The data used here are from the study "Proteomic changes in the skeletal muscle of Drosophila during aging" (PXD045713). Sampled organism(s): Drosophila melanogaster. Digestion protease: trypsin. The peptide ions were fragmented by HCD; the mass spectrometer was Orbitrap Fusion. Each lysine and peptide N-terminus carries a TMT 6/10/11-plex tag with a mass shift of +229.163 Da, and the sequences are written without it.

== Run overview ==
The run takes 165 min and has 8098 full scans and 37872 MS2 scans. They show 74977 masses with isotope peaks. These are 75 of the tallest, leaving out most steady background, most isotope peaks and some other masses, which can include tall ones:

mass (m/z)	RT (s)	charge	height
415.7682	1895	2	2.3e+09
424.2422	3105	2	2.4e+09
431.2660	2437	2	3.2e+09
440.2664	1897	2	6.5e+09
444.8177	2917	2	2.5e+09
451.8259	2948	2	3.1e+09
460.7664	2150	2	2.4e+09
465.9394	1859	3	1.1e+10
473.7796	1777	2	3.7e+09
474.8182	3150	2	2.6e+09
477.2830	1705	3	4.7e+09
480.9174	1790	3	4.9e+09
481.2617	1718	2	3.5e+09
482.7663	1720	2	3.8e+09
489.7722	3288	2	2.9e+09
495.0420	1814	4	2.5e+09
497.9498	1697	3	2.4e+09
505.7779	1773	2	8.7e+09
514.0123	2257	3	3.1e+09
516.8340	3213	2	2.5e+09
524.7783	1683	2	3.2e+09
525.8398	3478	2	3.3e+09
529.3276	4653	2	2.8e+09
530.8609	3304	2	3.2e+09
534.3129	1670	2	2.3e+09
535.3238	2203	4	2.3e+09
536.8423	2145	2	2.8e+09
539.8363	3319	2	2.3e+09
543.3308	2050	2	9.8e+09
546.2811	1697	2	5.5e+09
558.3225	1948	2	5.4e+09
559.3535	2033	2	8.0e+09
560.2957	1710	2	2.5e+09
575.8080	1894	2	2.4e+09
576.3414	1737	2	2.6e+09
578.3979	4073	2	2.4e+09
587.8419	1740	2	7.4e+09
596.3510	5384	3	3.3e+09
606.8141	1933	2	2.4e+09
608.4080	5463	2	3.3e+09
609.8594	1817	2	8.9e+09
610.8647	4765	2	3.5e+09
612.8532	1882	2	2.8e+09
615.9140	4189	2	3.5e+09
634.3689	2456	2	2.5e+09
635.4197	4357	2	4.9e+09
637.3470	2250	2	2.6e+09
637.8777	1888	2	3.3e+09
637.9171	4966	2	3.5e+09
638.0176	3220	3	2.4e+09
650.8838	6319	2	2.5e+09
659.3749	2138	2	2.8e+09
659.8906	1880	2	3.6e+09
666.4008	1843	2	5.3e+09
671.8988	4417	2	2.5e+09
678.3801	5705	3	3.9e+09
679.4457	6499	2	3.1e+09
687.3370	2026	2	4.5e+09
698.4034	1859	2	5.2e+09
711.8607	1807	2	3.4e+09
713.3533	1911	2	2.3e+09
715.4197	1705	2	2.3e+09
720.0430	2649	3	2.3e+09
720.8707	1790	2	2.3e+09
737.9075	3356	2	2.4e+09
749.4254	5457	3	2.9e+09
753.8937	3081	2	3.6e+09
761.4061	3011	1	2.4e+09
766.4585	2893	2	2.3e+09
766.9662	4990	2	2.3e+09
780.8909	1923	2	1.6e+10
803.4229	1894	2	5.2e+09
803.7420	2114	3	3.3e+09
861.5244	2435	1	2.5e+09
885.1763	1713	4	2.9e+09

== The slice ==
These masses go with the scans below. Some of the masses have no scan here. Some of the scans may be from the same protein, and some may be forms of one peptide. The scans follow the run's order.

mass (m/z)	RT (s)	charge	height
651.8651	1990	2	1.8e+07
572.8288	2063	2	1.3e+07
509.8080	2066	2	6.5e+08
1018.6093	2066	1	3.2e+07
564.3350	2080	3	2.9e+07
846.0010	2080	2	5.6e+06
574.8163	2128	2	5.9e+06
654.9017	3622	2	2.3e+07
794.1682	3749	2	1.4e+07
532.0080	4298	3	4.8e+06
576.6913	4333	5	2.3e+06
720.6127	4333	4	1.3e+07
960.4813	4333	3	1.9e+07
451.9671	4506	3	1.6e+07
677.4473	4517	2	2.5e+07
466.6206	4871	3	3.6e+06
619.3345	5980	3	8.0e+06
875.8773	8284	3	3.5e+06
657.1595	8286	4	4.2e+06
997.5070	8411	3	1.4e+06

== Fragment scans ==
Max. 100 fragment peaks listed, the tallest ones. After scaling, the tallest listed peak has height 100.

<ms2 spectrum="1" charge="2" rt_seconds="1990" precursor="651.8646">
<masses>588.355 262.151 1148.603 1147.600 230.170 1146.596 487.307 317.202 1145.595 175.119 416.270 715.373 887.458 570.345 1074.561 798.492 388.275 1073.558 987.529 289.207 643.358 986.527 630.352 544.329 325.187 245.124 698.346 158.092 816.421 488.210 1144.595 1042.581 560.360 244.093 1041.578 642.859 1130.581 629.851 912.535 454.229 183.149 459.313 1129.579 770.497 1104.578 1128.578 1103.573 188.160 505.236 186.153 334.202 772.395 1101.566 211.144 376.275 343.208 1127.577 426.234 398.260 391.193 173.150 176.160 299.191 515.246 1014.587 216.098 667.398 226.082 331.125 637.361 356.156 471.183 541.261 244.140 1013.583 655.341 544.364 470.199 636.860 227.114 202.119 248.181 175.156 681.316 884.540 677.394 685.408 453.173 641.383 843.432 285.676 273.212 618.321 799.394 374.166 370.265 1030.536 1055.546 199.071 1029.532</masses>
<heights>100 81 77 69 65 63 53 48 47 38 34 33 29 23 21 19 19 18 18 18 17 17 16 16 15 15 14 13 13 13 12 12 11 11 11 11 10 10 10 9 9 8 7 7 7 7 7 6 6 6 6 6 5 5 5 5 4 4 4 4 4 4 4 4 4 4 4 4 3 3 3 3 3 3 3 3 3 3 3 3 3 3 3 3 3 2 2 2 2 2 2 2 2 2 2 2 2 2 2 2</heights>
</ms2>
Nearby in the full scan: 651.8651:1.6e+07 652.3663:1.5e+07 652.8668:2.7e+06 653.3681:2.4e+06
Best candidate: SVATPINESR
Estimated probability: 0.99
From: Spaghetti-squash activator, isoform C (sqa, A1Z7Y7)
Identified fragments:
y1 175.12
y2 262.15
y3 391.19
y4 505.24
y5 618.32
y6 715.37
y7 816.42
y8 887.46
y9 986.53
b1 317.20
b2 416.27
b3 487.31
b4 588.36
b5 685.41
b6 798.49
b7 912.54
b8 1041.58
y1-NH3 158.09
y2-H2O 244.14
y2-NH3 245.12
y3-NH3 374.17
y4-NH3 488.21
y6-NH3 698.35
y7-NH3 799.39
b2-H2O 398.26
b4-H2O 570.35
b5-H2O 667.40
a1 289.21
a2 388.28
a3 459.31
a4 560.36
a6 770.50
a7 884.54
a8 1013.58
prec-H2O^2 642.86
int(PI-CO) 183.15
int(PI) 211.14
int(NE-CO) 216.10
int(NE-H2O) 226.08
int(NE) 244.09
int(PIN) 325.19
int(NES) 331.13
int(TPIN) 426.23
int(PINE) 454.23
int(PINES) 541.26
tag ion 230.17
y9 isotope 987.53
a8 isotope 1014.59
b8 isotope 1042.58

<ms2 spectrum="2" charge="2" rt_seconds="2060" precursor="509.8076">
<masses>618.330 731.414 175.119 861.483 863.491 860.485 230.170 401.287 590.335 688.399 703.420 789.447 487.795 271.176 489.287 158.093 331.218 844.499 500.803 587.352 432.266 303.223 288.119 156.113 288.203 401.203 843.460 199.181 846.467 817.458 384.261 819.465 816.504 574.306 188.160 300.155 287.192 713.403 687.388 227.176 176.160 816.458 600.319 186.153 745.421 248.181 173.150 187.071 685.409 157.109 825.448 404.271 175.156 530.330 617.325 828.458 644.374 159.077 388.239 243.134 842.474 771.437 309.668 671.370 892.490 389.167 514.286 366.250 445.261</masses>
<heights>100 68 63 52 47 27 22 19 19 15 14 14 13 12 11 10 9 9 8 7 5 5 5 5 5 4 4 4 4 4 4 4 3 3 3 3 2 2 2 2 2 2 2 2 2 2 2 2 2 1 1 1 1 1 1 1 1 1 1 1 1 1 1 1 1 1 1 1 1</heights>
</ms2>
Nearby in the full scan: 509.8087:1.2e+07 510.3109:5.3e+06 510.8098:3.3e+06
Best candidate: TTGELIR
Estimated probability: 0.99
From: Proline dehydrogenase 1, mitochondrial (slgA, Q04499)
Identified fragments:
y1 175.12
y2 288.20
y3 401.29
y4 530.33
y5 587.35
y6 688.40
b1 331.22
b2 432.27
b3 489.29
b4 618.33
b5 731.41
b6 844.50
y1-H2O 157.11
y1-NH3 158.09
y2-NH3 271.18
y3-NH3 384.26
y6-NH3 671.37
b4-H2O 600.32
b5-H2O 713.40
a1 303.22
a2 404.27
a4 590.34
a5 703.42
a6 816.50
prec-H2O^2 500.80
int(TG) 159.08
int(GE) 187.07
int(LI-CO) 199.18
int(LI) 227.18
int(EL) 243.13
int(TGE) 288.12
int(GEL) 300.16
int(TGEL) 401.20
tag ion 230.17

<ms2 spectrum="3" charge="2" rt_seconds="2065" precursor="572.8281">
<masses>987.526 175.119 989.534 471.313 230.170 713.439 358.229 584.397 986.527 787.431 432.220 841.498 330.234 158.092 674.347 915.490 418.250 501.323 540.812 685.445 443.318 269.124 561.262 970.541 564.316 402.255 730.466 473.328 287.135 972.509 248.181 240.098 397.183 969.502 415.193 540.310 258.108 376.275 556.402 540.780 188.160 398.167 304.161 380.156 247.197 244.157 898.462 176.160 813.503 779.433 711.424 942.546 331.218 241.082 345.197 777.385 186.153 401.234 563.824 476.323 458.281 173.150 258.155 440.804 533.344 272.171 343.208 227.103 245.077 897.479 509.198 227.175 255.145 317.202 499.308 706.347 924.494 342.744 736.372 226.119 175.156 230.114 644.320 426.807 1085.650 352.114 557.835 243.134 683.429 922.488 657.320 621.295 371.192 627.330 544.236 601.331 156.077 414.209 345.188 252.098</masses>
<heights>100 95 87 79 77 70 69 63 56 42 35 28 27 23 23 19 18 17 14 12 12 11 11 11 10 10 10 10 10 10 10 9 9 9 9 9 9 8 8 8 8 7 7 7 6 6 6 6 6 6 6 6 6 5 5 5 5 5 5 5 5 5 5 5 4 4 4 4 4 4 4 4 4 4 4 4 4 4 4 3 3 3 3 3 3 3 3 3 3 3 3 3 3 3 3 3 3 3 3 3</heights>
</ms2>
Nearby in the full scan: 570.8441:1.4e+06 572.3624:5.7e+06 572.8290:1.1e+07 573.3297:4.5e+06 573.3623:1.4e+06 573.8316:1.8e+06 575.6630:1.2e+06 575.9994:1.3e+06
Best candidate: QLLEQER
Estimated probability: 0.99
From: LD34489p (CG30420, Q7K3E0)
Identified fragments:
y1 175.12
y2 304.16
y3 432.22
y4 561.26
y5 674.35
y6 787.43
b1 358.23
b2 471.31
b3 584.40
b4 713.44
b5 841.50
b6 970.54
y1-NH3 158.09
y2-NH3 287.14
y3-H2O 414.21
y3-NH3 415.19
y4-NH3 544.24
y5-NH3 657.32
a1 330.23
a2 443.32
a3 556.40
a4 685.45
a5 813.50
a6 942.55
prec-H2O^2 563.82
prec-NH3^2 564.32
int(LL) 227.18
int(EQ-CO) 230.11
int(EQ-H2O) 240.10
int(LE) 243.13
int(EQ) 258.11
int(LEQ) 371.19
tag ion 230.17

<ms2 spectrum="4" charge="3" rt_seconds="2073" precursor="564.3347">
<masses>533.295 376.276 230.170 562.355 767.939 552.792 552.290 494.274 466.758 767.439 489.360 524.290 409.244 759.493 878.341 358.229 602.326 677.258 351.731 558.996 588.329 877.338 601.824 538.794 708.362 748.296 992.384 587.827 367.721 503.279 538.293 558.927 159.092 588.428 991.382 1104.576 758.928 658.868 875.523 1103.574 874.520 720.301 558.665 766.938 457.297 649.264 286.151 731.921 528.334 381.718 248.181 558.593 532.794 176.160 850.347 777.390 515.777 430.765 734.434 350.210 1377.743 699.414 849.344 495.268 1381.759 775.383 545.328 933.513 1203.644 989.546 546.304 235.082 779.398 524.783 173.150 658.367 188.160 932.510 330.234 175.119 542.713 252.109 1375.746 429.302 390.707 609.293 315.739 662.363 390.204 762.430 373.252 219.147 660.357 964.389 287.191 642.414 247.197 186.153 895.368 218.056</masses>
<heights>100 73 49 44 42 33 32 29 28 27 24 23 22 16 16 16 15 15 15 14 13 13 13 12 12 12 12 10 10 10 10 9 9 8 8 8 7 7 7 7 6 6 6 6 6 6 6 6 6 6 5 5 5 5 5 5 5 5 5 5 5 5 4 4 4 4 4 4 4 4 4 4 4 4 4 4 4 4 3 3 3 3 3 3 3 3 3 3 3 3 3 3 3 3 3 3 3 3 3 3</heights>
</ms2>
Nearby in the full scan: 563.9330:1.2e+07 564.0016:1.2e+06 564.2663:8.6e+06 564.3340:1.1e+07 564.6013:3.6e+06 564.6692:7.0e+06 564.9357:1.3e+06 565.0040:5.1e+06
Best candidate: KDDDGNVIK
Estimated probability: 0.99
From: UPF0729 protein CG18508 (CG18508, O97172)
Identified fragments:
y1 376.28
y2 489.36
y3 588.43
y5 759.49
y6 874.52
y8 1104.58
y8^2 552.79
b2^2 351.73
b3^2 409.24
b4 932.51
b4^2 466.76
b5^2 495.27
b6 1103.57
b6^2 552.29
b7^2 601.82
b8^2 658.37
prec-NH3^3 558.67
tag ion 230.17
b7^2 isotope 602.33
y6 isotope 875.52
b4 isotope 933.51

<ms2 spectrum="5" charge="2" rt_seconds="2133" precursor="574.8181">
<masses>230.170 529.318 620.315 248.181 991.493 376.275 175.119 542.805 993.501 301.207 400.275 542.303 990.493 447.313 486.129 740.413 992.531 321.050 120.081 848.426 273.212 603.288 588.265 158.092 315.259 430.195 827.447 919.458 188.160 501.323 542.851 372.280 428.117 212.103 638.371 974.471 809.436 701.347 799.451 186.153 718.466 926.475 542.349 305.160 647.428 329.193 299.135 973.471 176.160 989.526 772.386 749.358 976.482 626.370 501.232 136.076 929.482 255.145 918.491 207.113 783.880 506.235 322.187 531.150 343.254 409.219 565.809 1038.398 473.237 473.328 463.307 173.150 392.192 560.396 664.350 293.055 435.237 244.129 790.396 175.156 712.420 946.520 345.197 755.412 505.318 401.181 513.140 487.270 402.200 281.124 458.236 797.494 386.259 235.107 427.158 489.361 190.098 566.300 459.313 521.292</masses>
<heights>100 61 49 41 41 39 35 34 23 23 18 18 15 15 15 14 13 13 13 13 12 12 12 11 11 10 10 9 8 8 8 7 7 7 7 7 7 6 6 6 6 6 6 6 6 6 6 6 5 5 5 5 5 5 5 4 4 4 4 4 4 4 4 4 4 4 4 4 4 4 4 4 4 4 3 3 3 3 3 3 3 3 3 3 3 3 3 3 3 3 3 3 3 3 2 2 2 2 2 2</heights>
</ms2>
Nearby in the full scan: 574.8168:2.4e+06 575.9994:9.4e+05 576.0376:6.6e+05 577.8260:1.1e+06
Best candidate: AVEPNSFR
Estimated probability: 0.99
From: Probable tRNA (uracil-O(2)-)-methyltransferase (trmt44, Q9VHB9)
Identified fragments:
y1 175.12
y2 322.19
y3 409.22
y5 620.32
y6 749.36
y7 848.43
b1 301.21
b2 400.28
b3 529.32
b4 626.37
b5 740.41
b6 827.45
y1-NH3 158.09
y2-NH3 305.16
y3-NH3 392.19
y4-NH3 506.24
y5-NH3 603.29
b6-H2O 809.44
a1 273.21
a2 372.28
a3 501.32
a5 712.42
a6 799.45
prec-H2O^2 565.81
prec-NH3^2 566.30
int(PNS-H2O) 281.12
int(PNS) 299.14
immonium F 120.08
tag ion 230.17

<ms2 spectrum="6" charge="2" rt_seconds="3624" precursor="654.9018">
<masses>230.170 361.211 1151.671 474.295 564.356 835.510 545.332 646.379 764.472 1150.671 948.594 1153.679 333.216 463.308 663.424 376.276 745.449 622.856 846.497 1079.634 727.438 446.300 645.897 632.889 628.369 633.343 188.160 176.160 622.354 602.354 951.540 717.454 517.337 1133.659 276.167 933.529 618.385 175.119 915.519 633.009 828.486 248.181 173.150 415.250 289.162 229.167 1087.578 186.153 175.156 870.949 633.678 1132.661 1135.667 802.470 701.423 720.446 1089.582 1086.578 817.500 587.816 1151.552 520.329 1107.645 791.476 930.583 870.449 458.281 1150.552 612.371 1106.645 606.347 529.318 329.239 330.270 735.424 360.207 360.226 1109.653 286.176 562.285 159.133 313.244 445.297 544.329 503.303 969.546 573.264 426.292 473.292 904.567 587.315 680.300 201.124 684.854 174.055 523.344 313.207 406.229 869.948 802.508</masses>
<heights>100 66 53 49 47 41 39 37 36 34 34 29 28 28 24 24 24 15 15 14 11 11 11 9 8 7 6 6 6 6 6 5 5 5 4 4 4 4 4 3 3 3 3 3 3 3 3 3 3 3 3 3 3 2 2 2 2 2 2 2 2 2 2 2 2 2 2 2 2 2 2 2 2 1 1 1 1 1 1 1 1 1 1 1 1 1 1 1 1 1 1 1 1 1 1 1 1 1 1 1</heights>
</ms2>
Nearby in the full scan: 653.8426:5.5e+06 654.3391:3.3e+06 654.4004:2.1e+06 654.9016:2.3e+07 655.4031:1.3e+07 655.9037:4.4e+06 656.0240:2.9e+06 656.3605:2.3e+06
Best candidate: MLATVTSK
Estimated probability: 0.99
From: Enhancer of mRNA-decapping protein 4 homolog (Ge-1, Q9VKK1)
Identified fragments:
y1 376.28
y2 463.31
y3 564.36
y4 663.42
y5 764.47
y6 835.51
y7 948.59
b1 361.21
b2 474.30
b3 545.33
b4 646.38
b5 745.45
b6 846.50
b7 933.53
y2-H2O 445.30
y6-H2O 817.50
y7-H2O 930.58
b4-H2O 628.37
b5-H2O 727.44
b6-H2O 828.49
b7-H2O 915.52
a1 333.22
a2 446.30
a3 517.34
a4 618.39
a5 717.45
prec-H2O^2 645.90
int(TV) 201.12
int(LAT) 286.18
tag ion 230.17

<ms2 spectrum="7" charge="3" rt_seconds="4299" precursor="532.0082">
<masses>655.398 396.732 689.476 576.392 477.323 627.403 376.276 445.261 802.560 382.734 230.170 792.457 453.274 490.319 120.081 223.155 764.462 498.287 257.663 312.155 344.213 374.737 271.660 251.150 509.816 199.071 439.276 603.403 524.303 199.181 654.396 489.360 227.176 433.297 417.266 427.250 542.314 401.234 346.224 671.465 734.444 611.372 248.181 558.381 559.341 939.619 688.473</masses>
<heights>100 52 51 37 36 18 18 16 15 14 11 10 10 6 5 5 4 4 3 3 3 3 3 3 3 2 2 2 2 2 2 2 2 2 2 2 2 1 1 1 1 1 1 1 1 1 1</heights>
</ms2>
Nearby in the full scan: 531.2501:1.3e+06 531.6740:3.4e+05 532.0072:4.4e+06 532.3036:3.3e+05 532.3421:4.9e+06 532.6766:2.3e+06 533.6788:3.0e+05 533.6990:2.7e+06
Best candidate: NTPLHILVTK
Estimated probability: 0.99
From: Protein fem-1 homolog B (Fem-1, A1ZBY1)
Identified fragments:
y1 376.28
y2 477.32
y3 576.39
y4 689.48
y5 802.56
y6 939.62
b1 344.21
b2 445.26
b3 542.31
b4 655.40
b5 792.46
b5^2 396.73
b6^2 453.27
b7^2 509.82
y3-H2O 558.38
y4-H2O 671.47
b2-H2O 427.25
b3-H2O 524.30
a2 417.27
a4 627.40
a5 764.46
int(IL-CO) 199.18
int(LH-CO) 223.16
int(IL) 227.18
int(LH) 251.15
tag ion 230.17

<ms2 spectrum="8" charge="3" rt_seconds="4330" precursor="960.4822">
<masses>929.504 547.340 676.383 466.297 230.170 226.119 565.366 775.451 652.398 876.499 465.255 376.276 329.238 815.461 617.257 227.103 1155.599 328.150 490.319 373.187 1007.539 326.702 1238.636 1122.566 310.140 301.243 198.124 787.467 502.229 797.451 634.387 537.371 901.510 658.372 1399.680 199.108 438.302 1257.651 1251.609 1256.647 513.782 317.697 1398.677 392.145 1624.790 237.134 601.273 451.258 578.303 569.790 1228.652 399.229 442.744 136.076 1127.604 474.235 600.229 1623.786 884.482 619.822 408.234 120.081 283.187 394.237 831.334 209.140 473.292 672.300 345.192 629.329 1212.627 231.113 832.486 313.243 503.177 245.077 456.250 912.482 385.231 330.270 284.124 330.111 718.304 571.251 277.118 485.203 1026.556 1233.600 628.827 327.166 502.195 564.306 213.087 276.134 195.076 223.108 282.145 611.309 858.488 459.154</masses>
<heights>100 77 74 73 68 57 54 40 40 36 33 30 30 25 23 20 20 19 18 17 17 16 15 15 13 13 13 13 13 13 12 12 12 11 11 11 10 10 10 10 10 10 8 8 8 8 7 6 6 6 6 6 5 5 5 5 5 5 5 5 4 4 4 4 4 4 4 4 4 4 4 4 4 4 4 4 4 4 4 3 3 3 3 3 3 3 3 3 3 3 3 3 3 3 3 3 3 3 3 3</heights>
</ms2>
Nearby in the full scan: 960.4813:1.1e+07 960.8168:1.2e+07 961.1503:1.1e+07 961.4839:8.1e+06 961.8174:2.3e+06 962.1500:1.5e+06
Best candidate: VHVSYNPETPQFEDMTVEGNK
Estimated probability: 0.99
From: FI23916p1 (13506, Q9W259)
Identified fragments:
y1 376.28
y2 490.32
y3 547.34
y4 676.38
y5 775.45
y6 876.50
y7 1007.54
y8 1122.57
y9 1251.61
y10 1398.68
y12 1623.79
b1 329.24
b2 466.30
b3 565.37
b3^2 283.19
b4 652.40
b4^2 326.70
b5 815.46
b5^2 408.23
b6 929.50
b6^2 465.26
b7 1026.56
b7^2 513.78
b8 1155.60
b8^2 578.30
b9 1256.65
b9^2 628.83
y2-NH3 473.29
y4-H2O 658.37
y6-H2O 858.49
y9-H2O 1233.60
b4-H2O 634.39
b4-H2O^2 317.70
b5-H2O 797.45
b5-H2O^2 399.23
b6-NH3 912.48
b6-H2O^2 456.25
b8-NH3^2 569.79
b9-H2O 1238.64
b9-H2O^2 619.82
a1 301.24
a2 438.30
a3 537.37
a5 787.47
a6 901.51
a8 1127.60
a9 1228.65
int(PQ-CO) 198.12
int(TP) 199.11
int(HV-CO) 209.14
int(PQ) 226.12
int(PE) 227.10
int(HV) 237.13
int(ED) 245.08
int(QF) 276.13
int(FE) 277.12
int(PET-H2O) 310.14
int(TPQ) 327.17
int(PET) 328.15
int(PQF) 373.19
int(FED) 392.15
int(TPQF) 474.24
int(PQFE) 502.23
int(PQFED) 617.26
immonium F 120.08
immonium Y 136.08
tag ion 230.17
b9^2 isotope 629.33
b9 isotope 1257.65
y10 isotope 1399.68
y12 isotope 1624.79

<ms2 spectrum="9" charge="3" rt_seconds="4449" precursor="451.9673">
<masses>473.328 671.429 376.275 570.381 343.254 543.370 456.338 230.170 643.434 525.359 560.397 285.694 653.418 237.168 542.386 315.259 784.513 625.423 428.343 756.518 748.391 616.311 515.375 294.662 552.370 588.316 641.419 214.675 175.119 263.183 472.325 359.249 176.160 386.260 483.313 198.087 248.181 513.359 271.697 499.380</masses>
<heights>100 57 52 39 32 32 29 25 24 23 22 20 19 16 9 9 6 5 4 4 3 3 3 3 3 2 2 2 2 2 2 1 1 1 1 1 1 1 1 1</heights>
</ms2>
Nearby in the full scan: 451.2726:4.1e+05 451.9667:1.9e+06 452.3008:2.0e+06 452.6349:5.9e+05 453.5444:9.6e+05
Best candidate: LISQIPPK
Estimated probability: 0.99
From: Proline dehydrogenase 1, mitochondrial (slgA, Q04499)
Identified fragments:
y1 376.28
y2 473.33
y2^2 237.17
y3 570.38
y3^2 285.69
b1 343.25
b2 456.34
b3 543.37
b4 671.43
b5 784.51
y1-NH3 359.25
y3-H2O 552.37
b3-H2O 525.36
b4-H2O 653.42
a1 315.26
a2 428.34
a3 515.38
a4 643.43
a5 756.52
tag ion 230.17

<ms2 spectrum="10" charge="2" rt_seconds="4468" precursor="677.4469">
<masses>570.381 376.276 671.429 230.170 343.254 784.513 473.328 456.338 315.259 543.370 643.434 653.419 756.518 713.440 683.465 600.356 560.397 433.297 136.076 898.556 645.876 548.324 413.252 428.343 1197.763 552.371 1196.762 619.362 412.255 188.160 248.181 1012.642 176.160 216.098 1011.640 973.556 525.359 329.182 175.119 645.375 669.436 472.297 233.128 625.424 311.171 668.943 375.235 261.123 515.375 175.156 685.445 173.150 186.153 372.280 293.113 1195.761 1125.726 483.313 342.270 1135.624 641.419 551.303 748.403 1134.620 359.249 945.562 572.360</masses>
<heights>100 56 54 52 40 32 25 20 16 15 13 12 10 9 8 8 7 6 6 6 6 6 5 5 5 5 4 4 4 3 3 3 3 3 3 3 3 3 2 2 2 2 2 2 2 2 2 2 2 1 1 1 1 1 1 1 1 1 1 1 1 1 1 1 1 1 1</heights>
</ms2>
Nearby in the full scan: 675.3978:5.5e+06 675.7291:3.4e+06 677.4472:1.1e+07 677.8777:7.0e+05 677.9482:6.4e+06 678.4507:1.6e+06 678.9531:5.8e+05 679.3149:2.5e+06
The same neutral mass as scan 9, in a different charge state and at about the same time. Shared peaks include that scan's b1, b2, b3, b4, b5, y1, y2 and y3.
Best candidate: LISQIPPK
Estimated probability: 0.99
From: Proline dehydrogenase 1, mitochondrial (slgA, Q04499)
Identified fragments:
y1 376.28
y2 473.33
y3 570.38
y4 683.47
y6 898.56
y7 1011.64
b1 343.25
b2 456.34
b3 543.37
b4 671.43
b5 784.51
y1-NH3 359.25
y3-H2O 552.37
b3-H2O 525.36
b4-H2O 653.42
a1 315.26
a2 428.34
a3 515.38
a4 643.43
a5 756.52
int(SQ) 216.10
int(ISQ-H2O) 311.17
int(ISQ) 329.18
tag ion 230.17
y7 isotope 1012.64

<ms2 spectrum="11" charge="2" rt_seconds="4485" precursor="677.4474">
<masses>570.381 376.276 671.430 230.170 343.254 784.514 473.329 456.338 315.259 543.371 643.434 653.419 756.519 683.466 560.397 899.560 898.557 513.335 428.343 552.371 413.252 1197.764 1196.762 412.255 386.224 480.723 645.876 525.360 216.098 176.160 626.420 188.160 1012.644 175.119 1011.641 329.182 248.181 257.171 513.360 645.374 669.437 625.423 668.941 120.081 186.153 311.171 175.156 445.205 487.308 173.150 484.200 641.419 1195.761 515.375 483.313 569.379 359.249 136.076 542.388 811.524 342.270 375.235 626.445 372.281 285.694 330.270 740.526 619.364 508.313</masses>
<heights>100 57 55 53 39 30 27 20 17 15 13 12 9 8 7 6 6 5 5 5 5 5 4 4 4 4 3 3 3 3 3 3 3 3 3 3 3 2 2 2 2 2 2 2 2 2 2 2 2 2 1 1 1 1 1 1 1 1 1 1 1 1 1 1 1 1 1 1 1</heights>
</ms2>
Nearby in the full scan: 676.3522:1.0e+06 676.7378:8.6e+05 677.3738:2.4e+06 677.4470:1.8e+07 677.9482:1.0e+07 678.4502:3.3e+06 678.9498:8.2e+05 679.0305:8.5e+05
Same neutral mass as scan 9, in a different charge state. Shared peaks include that scan's b1, b2, b3, b4, b5, y1, y2 and y3.
Best candidate: LISQIPPK
Estimated probability: 0.99
From: Proline dehydrogenase 1, mitochondrial (slgA, Q04499)
Identified fragments:
y1 376.28
y2 473.33
y3 570.38
y4 683.47
y5 811.52
y6 898.56
y7 1011.64
b1 343.25
b2 456.34
b3 543.37
b4 671.43
b5 784.51
y1-NH3 359.25
y3-H2O 552.37
b3-H2O 525.36
b4-H2O 653.42
a1 315.26
a2 428.34
a3 515.38
a4 643.43
a5 756.52
prec-NH3^2 668.94
int(SQ) 216.10
int(ISQ-H2O) 311.17
int(ISQ) 329.18
tag ion 230.17
prec-NH3^2 isotope 669.44
y6 isotope 899.56
y7 isotope 1012.64

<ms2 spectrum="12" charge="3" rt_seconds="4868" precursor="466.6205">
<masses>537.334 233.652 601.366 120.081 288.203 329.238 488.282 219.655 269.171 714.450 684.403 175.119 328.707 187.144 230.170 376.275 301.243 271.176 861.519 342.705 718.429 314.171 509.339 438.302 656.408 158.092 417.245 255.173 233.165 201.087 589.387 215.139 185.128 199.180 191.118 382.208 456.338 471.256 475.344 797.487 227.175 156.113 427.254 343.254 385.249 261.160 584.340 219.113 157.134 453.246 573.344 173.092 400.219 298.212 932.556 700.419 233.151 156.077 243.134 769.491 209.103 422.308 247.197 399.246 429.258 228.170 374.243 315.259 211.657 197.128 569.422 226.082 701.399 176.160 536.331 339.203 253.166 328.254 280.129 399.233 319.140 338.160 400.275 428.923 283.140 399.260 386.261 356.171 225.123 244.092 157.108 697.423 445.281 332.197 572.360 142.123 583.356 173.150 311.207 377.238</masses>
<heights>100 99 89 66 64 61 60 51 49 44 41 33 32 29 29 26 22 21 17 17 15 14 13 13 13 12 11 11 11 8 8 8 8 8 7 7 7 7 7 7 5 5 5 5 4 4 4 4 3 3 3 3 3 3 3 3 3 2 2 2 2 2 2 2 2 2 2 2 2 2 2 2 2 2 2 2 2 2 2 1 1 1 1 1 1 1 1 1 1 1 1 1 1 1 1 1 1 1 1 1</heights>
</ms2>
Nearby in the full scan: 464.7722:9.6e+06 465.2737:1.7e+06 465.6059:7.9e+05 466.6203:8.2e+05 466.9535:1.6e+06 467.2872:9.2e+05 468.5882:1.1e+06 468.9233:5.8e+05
Best candidate: VHAFIIAELR
Estimated probability: 0.99
From: AT21416p (Past1, Q8T8W3)
Identified fragments:
y1 175.12
y2 288.20
y3 417.25
y4 488.28
y5 601.37
y6 714.45
y7 861.52
y8 932.56
b1 329.24
b2^2 233.65
b3 537.33
b3^2 269.17
b4 684.40
b4^2 342.71
b5 797.49
b5^2 399.25
y1-H2O 157.11
y1-NH3 158.09
y2-NH3 271.18
y3-H2O 399.23
y3-NH3 400.22
y4-NH3 471.26
y5-H2O 583.36
y5-NH3 584.34
y6-NH3 697.42
a1 301.24
a2 438.30
a3 509.34
a4 656.41
a5 769.49
int(IA-CO) 157.13
int(AE-CO) 173.09
int(IA) 185.13
int(AF-CO) 191.12
int(II-CO) 199.18
int(AE) 201.09
int(HA) 209.10
int(EL-CO) 215.14
int(AF) 219.11
int(EL-H2O) 225.12
int(II) 227.18
int(FI-CO) 233.17
int(EL) 243.13
int(FI) 261.16
int(IIA) 298.21
int(IAE) 314.17
int(AFI) 332.20
int(HAF) 356.17
int(FII) 374.24
int(IIAE) 427.25
int(AFII) 445.28
immonium F 120.08
tag ion 230.17

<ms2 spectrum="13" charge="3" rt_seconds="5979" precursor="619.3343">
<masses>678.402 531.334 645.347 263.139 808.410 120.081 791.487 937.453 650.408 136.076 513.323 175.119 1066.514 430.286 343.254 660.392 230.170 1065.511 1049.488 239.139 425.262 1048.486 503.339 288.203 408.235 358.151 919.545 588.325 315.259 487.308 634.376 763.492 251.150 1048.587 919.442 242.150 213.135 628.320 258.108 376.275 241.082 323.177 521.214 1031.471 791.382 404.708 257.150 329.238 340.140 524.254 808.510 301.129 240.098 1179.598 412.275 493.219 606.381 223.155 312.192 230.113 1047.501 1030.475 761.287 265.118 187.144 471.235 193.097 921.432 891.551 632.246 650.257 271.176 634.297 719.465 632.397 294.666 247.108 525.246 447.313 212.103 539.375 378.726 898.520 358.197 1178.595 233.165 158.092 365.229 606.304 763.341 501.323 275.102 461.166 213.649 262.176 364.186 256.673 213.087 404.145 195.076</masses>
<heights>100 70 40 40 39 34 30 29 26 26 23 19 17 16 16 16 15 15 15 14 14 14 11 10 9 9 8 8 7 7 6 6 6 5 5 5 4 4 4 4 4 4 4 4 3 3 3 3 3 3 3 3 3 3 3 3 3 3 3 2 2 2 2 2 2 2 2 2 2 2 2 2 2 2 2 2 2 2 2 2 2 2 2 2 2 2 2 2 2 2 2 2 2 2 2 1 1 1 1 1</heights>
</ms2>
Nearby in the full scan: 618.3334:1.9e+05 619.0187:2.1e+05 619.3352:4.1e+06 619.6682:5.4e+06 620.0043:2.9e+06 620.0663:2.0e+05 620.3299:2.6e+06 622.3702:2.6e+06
Best candidate: ISTFLQEYGYHLR
Estimated probability: 0.99
From: DNA-directed RNA polymerase II subunit RPB2 (Polr2B, P08266)
Identified fragments:
y1 175.12
y2 288.20
y3 425.26
y3^2 213.14
y4 588.33
y4^2 294.67
y5 645.35
y5^2 323.18
y6 808.41
y6^2 404.71
y7 937.45
y8 1065.51
y9 1178.60
b1 343.25
b2 430.29
b3 531.33
b4 678.40
b5 791.49
b6 919.55
b7 1048.59
y1-NH3 158.09
y2-NH3 271.18
y3-NH3 408.24
y5-NH3 628.32
y6-NH3 791.38
y7-H2O 919.44
y8-H2O 1047.50
y8-NH3 1048.49
y8-H2O^2 524.25
b2-H2O 412.28
b3-H2O 513.32
b4-H2O 660.39
a1 315.26
a3 503.34
a4 650.41
a5 763.49
a6 891.55
int(HL-CO) 223.16
int(QE-CO) 230.11
int(QE-H2O) 240.10
int(LQ) 242.15
int(HL) 251.15
int(QE) 258.11
int(YH) 301.13
int(GYH) 358.15
int(GYHL) 471.24
int(YGYH) 521.21
immonium F 120.08
immonium Y 136.08
tag ion 230.17
y8-NH3 isotope 1049.49
y8 isotope 1066.51

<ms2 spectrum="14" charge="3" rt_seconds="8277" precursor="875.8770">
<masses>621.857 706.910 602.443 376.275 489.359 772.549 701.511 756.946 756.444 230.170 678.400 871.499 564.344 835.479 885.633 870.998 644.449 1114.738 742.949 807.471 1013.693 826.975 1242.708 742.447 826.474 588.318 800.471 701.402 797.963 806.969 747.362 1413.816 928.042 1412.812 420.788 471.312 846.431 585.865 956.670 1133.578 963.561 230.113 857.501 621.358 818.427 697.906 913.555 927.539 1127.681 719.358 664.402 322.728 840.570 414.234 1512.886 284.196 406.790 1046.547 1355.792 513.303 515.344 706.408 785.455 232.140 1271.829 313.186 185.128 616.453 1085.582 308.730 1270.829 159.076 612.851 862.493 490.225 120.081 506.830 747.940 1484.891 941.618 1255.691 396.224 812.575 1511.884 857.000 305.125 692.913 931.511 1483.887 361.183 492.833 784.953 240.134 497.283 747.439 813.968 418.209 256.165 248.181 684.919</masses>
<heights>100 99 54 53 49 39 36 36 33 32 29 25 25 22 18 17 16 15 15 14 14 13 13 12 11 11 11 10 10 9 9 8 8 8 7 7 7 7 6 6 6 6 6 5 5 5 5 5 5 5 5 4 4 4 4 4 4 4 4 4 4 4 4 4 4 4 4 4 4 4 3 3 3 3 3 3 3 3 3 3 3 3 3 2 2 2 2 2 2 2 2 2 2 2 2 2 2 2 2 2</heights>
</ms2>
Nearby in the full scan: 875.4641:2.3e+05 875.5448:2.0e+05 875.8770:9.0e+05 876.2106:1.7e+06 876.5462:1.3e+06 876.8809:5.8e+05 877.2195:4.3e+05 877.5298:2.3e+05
Best candidate: GKPVTADDLGVTGALAVLLK
Estimated probability: 0.99
From: C-1-tetrahydrofolate synthase, cytoplasmic (pug, O96553)
Identified fragments:
y1 376.28
y2 489.36
y3 602.44
y4 701.51
y5 772.55
y6 885.63
y7 956.67
y8 1013.69
y9 1114.74
y11 1270.83
b2 644.45
b2^2 322.73
b4 840.57
b4^2 420.79
b5 941.62
b5^2 471.31
b6^2 506.83
b7 1127.68
b7^2 564.34
b8 1242.71
b8^2 621.86
b9 1355.79
b9^2 678.40
b10 1412.81
b10^2 706.91
b11 1511.88
b11^2 756.44
b12^2 806.97
b13^2 835.48
b14^2 871.00
b15^2 927.54
b8-H2O^2 612.85
b10-H2O^2 697.91
b11-H2O^2 747.44
b12-H2O^2 797.96
b13-H2O^2 826.47
a2 616.45
a4 812.58
a11 1483.89
int(TG) 159.08
int(AL) 185.13
int(TGA) 230.11
int(ALA) 256.17
int(LAV) 284.20
int(GALA) 313.19
tag ion 230.17
b11-H2O^2 isotope 747.94
b11^2 isotope 756.95
b12^2 isotope 807.47
b13-H2O^2 isotope 826.98
b14^2 isotope 871.50
b15^2 isotope 928.04
y11 isotope 1271.83
b10 isotope 1413.82
a11 isotope 1484.89
b11 isotope 1512.89

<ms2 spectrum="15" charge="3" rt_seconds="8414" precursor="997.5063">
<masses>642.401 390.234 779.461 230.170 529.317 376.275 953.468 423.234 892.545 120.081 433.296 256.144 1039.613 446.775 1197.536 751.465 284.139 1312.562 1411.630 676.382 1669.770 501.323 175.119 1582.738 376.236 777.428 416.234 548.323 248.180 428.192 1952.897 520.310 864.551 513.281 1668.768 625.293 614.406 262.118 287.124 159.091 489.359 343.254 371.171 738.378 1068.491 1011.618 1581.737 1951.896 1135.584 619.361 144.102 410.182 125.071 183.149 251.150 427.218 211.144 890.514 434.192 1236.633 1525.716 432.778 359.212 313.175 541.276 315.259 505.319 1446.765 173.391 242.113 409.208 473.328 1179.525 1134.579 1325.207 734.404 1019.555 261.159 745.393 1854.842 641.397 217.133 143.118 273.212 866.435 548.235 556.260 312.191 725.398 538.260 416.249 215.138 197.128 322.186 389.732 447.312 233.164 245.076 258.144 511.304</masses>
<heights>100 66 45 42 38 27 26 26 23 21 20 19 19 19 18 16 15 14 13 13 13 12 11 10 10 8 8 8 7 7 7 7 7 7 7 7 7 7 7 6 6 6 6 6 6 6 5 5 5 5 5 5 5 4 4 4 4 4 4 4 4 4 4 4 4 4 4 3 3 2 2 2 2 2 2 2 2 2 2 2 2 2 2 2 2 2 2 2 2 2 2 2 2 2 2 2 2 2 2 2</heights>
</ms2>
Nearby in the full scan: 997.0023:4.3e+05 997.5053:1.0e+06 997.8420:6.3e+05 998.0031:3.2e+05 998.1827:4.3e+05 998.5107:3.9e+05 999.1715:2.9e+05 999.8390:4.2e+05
Best candidate: EGILHLFPWSGIVDEDSQLSDTFR
Estimated probability: 0.99
From: Proline dehydrogenase 1, mitochondrial (slgA, Q04499)
Identified fragments:
y1 175.12
y2 322.19
y3 423.23
y4 538.26
y5 625.29
y6 738.38
y7 866.44
y8 953.47
y9 1068.49
y10 1197.54
y11 1312.56
y12 1411.63
y14 1581.74
y15 1668.77
y16 1854.84
y17 1951.90
b1 359.21
b2 416.23
b3 529.32
b4 642.40
b5 779.46
b5^2 390.23
b6 892.55
b6^2 446.78
b7 1039.61
b7^2 520.31
y10-H2O 1179.53
b3-H2O 511.30
a3 501.32
a4 614.41
a5 751.47
a6 864.55
a7 1011.62
int(LF-CO) 233.16
int(DE) 245.08
int(LH) 251.15
int(PW-CO) 256.14
int(SGI) 258.14
int(LF) 261.16
int(PW) 284.14
int(PWS) 371.17
int(PWSG) 428.19
int(PWSGI) 541.28
immonium F 120.08
immonium W 159.09
tag ion 230.17
y14 isotope 1582.74
y15 isotope 1669.77
y17 isotope 1952.90

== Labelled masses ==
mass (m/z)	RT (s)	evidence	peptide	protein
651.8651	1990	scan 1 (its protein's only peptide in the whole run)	SVATPINESR	sqa (rests on one peptide)
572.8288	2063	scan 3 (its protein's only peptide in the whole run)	QLLEQER	LD34489p (Q7K3E0) (rests on one peptide)
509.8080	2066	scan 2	TTGELIR	slgA
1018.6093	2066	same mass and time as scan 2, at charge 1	TTGELIR	slgA
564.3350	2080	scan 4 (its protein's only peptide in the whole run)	KDDDGNVIK	CG18508 (rests on one peptide)
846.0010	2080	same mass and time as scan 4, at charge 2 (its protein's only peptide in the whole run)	KDDDGNVIK	CG18508 (rests on one peptide)
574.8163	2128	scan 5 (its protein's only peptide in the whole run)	AVEPNSFR	trmt44 (rests on one peptide)
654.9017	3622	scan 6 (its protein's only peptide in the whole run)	MLATVTSK	Ge-1 (rests on one peptide)
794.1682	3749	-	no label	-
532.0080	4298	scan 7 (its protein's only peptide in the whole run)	NTPLHILVTK	Fem-1 (rests on one peptide)
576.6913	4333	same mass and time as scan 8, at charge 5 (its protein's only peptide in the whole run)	VHVSYNPETPQFEDMTVEGNK	FI23916p1 (Q9W259) (rests on one peptide)
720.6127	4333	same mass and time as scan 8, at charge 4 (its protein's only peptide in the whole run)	VHVSYNPETPQFEDMTVEGNK	FI23916p1 (Q9W259) (rests on one peptide)
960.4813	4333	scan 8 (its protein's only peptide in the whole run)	VHVSYNPETPQFEDMTVEGNK	FI23916p1 (Q9W259) (rests on one peptide)
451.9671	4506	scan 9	LISQIPPK	slgA
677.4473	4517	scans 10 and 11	LISQIPPK	slgA
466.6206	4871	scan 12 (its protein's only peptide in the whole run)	VHAFIIAELR	Past1 (rests on one peptide)
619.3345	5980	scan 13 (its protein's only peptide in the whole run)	ISTFLQEYGYHLR	Polr2B (rests on one peptide)
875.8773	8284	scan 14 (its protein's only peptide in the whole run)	GKPVTADDLGVTGALAVLLK	pug (rests on one peptide)
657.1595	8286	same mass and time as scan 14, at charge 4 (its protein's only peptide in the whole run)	GKPVTADDLGVTGALAVLLK	pug (rests on one peptide)
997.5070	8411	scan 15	EGILHLFPWSGIVDEDSQLSDTFR	slgA

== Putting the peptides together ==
- Scans 2, 9, 10, 11 and 15: 3 peptides of Proline dehydrogenase 1, mitochondrial (slgA, Q04499). These scans cover residues 129-135, 377-400 and 412-419 of its 681 residues.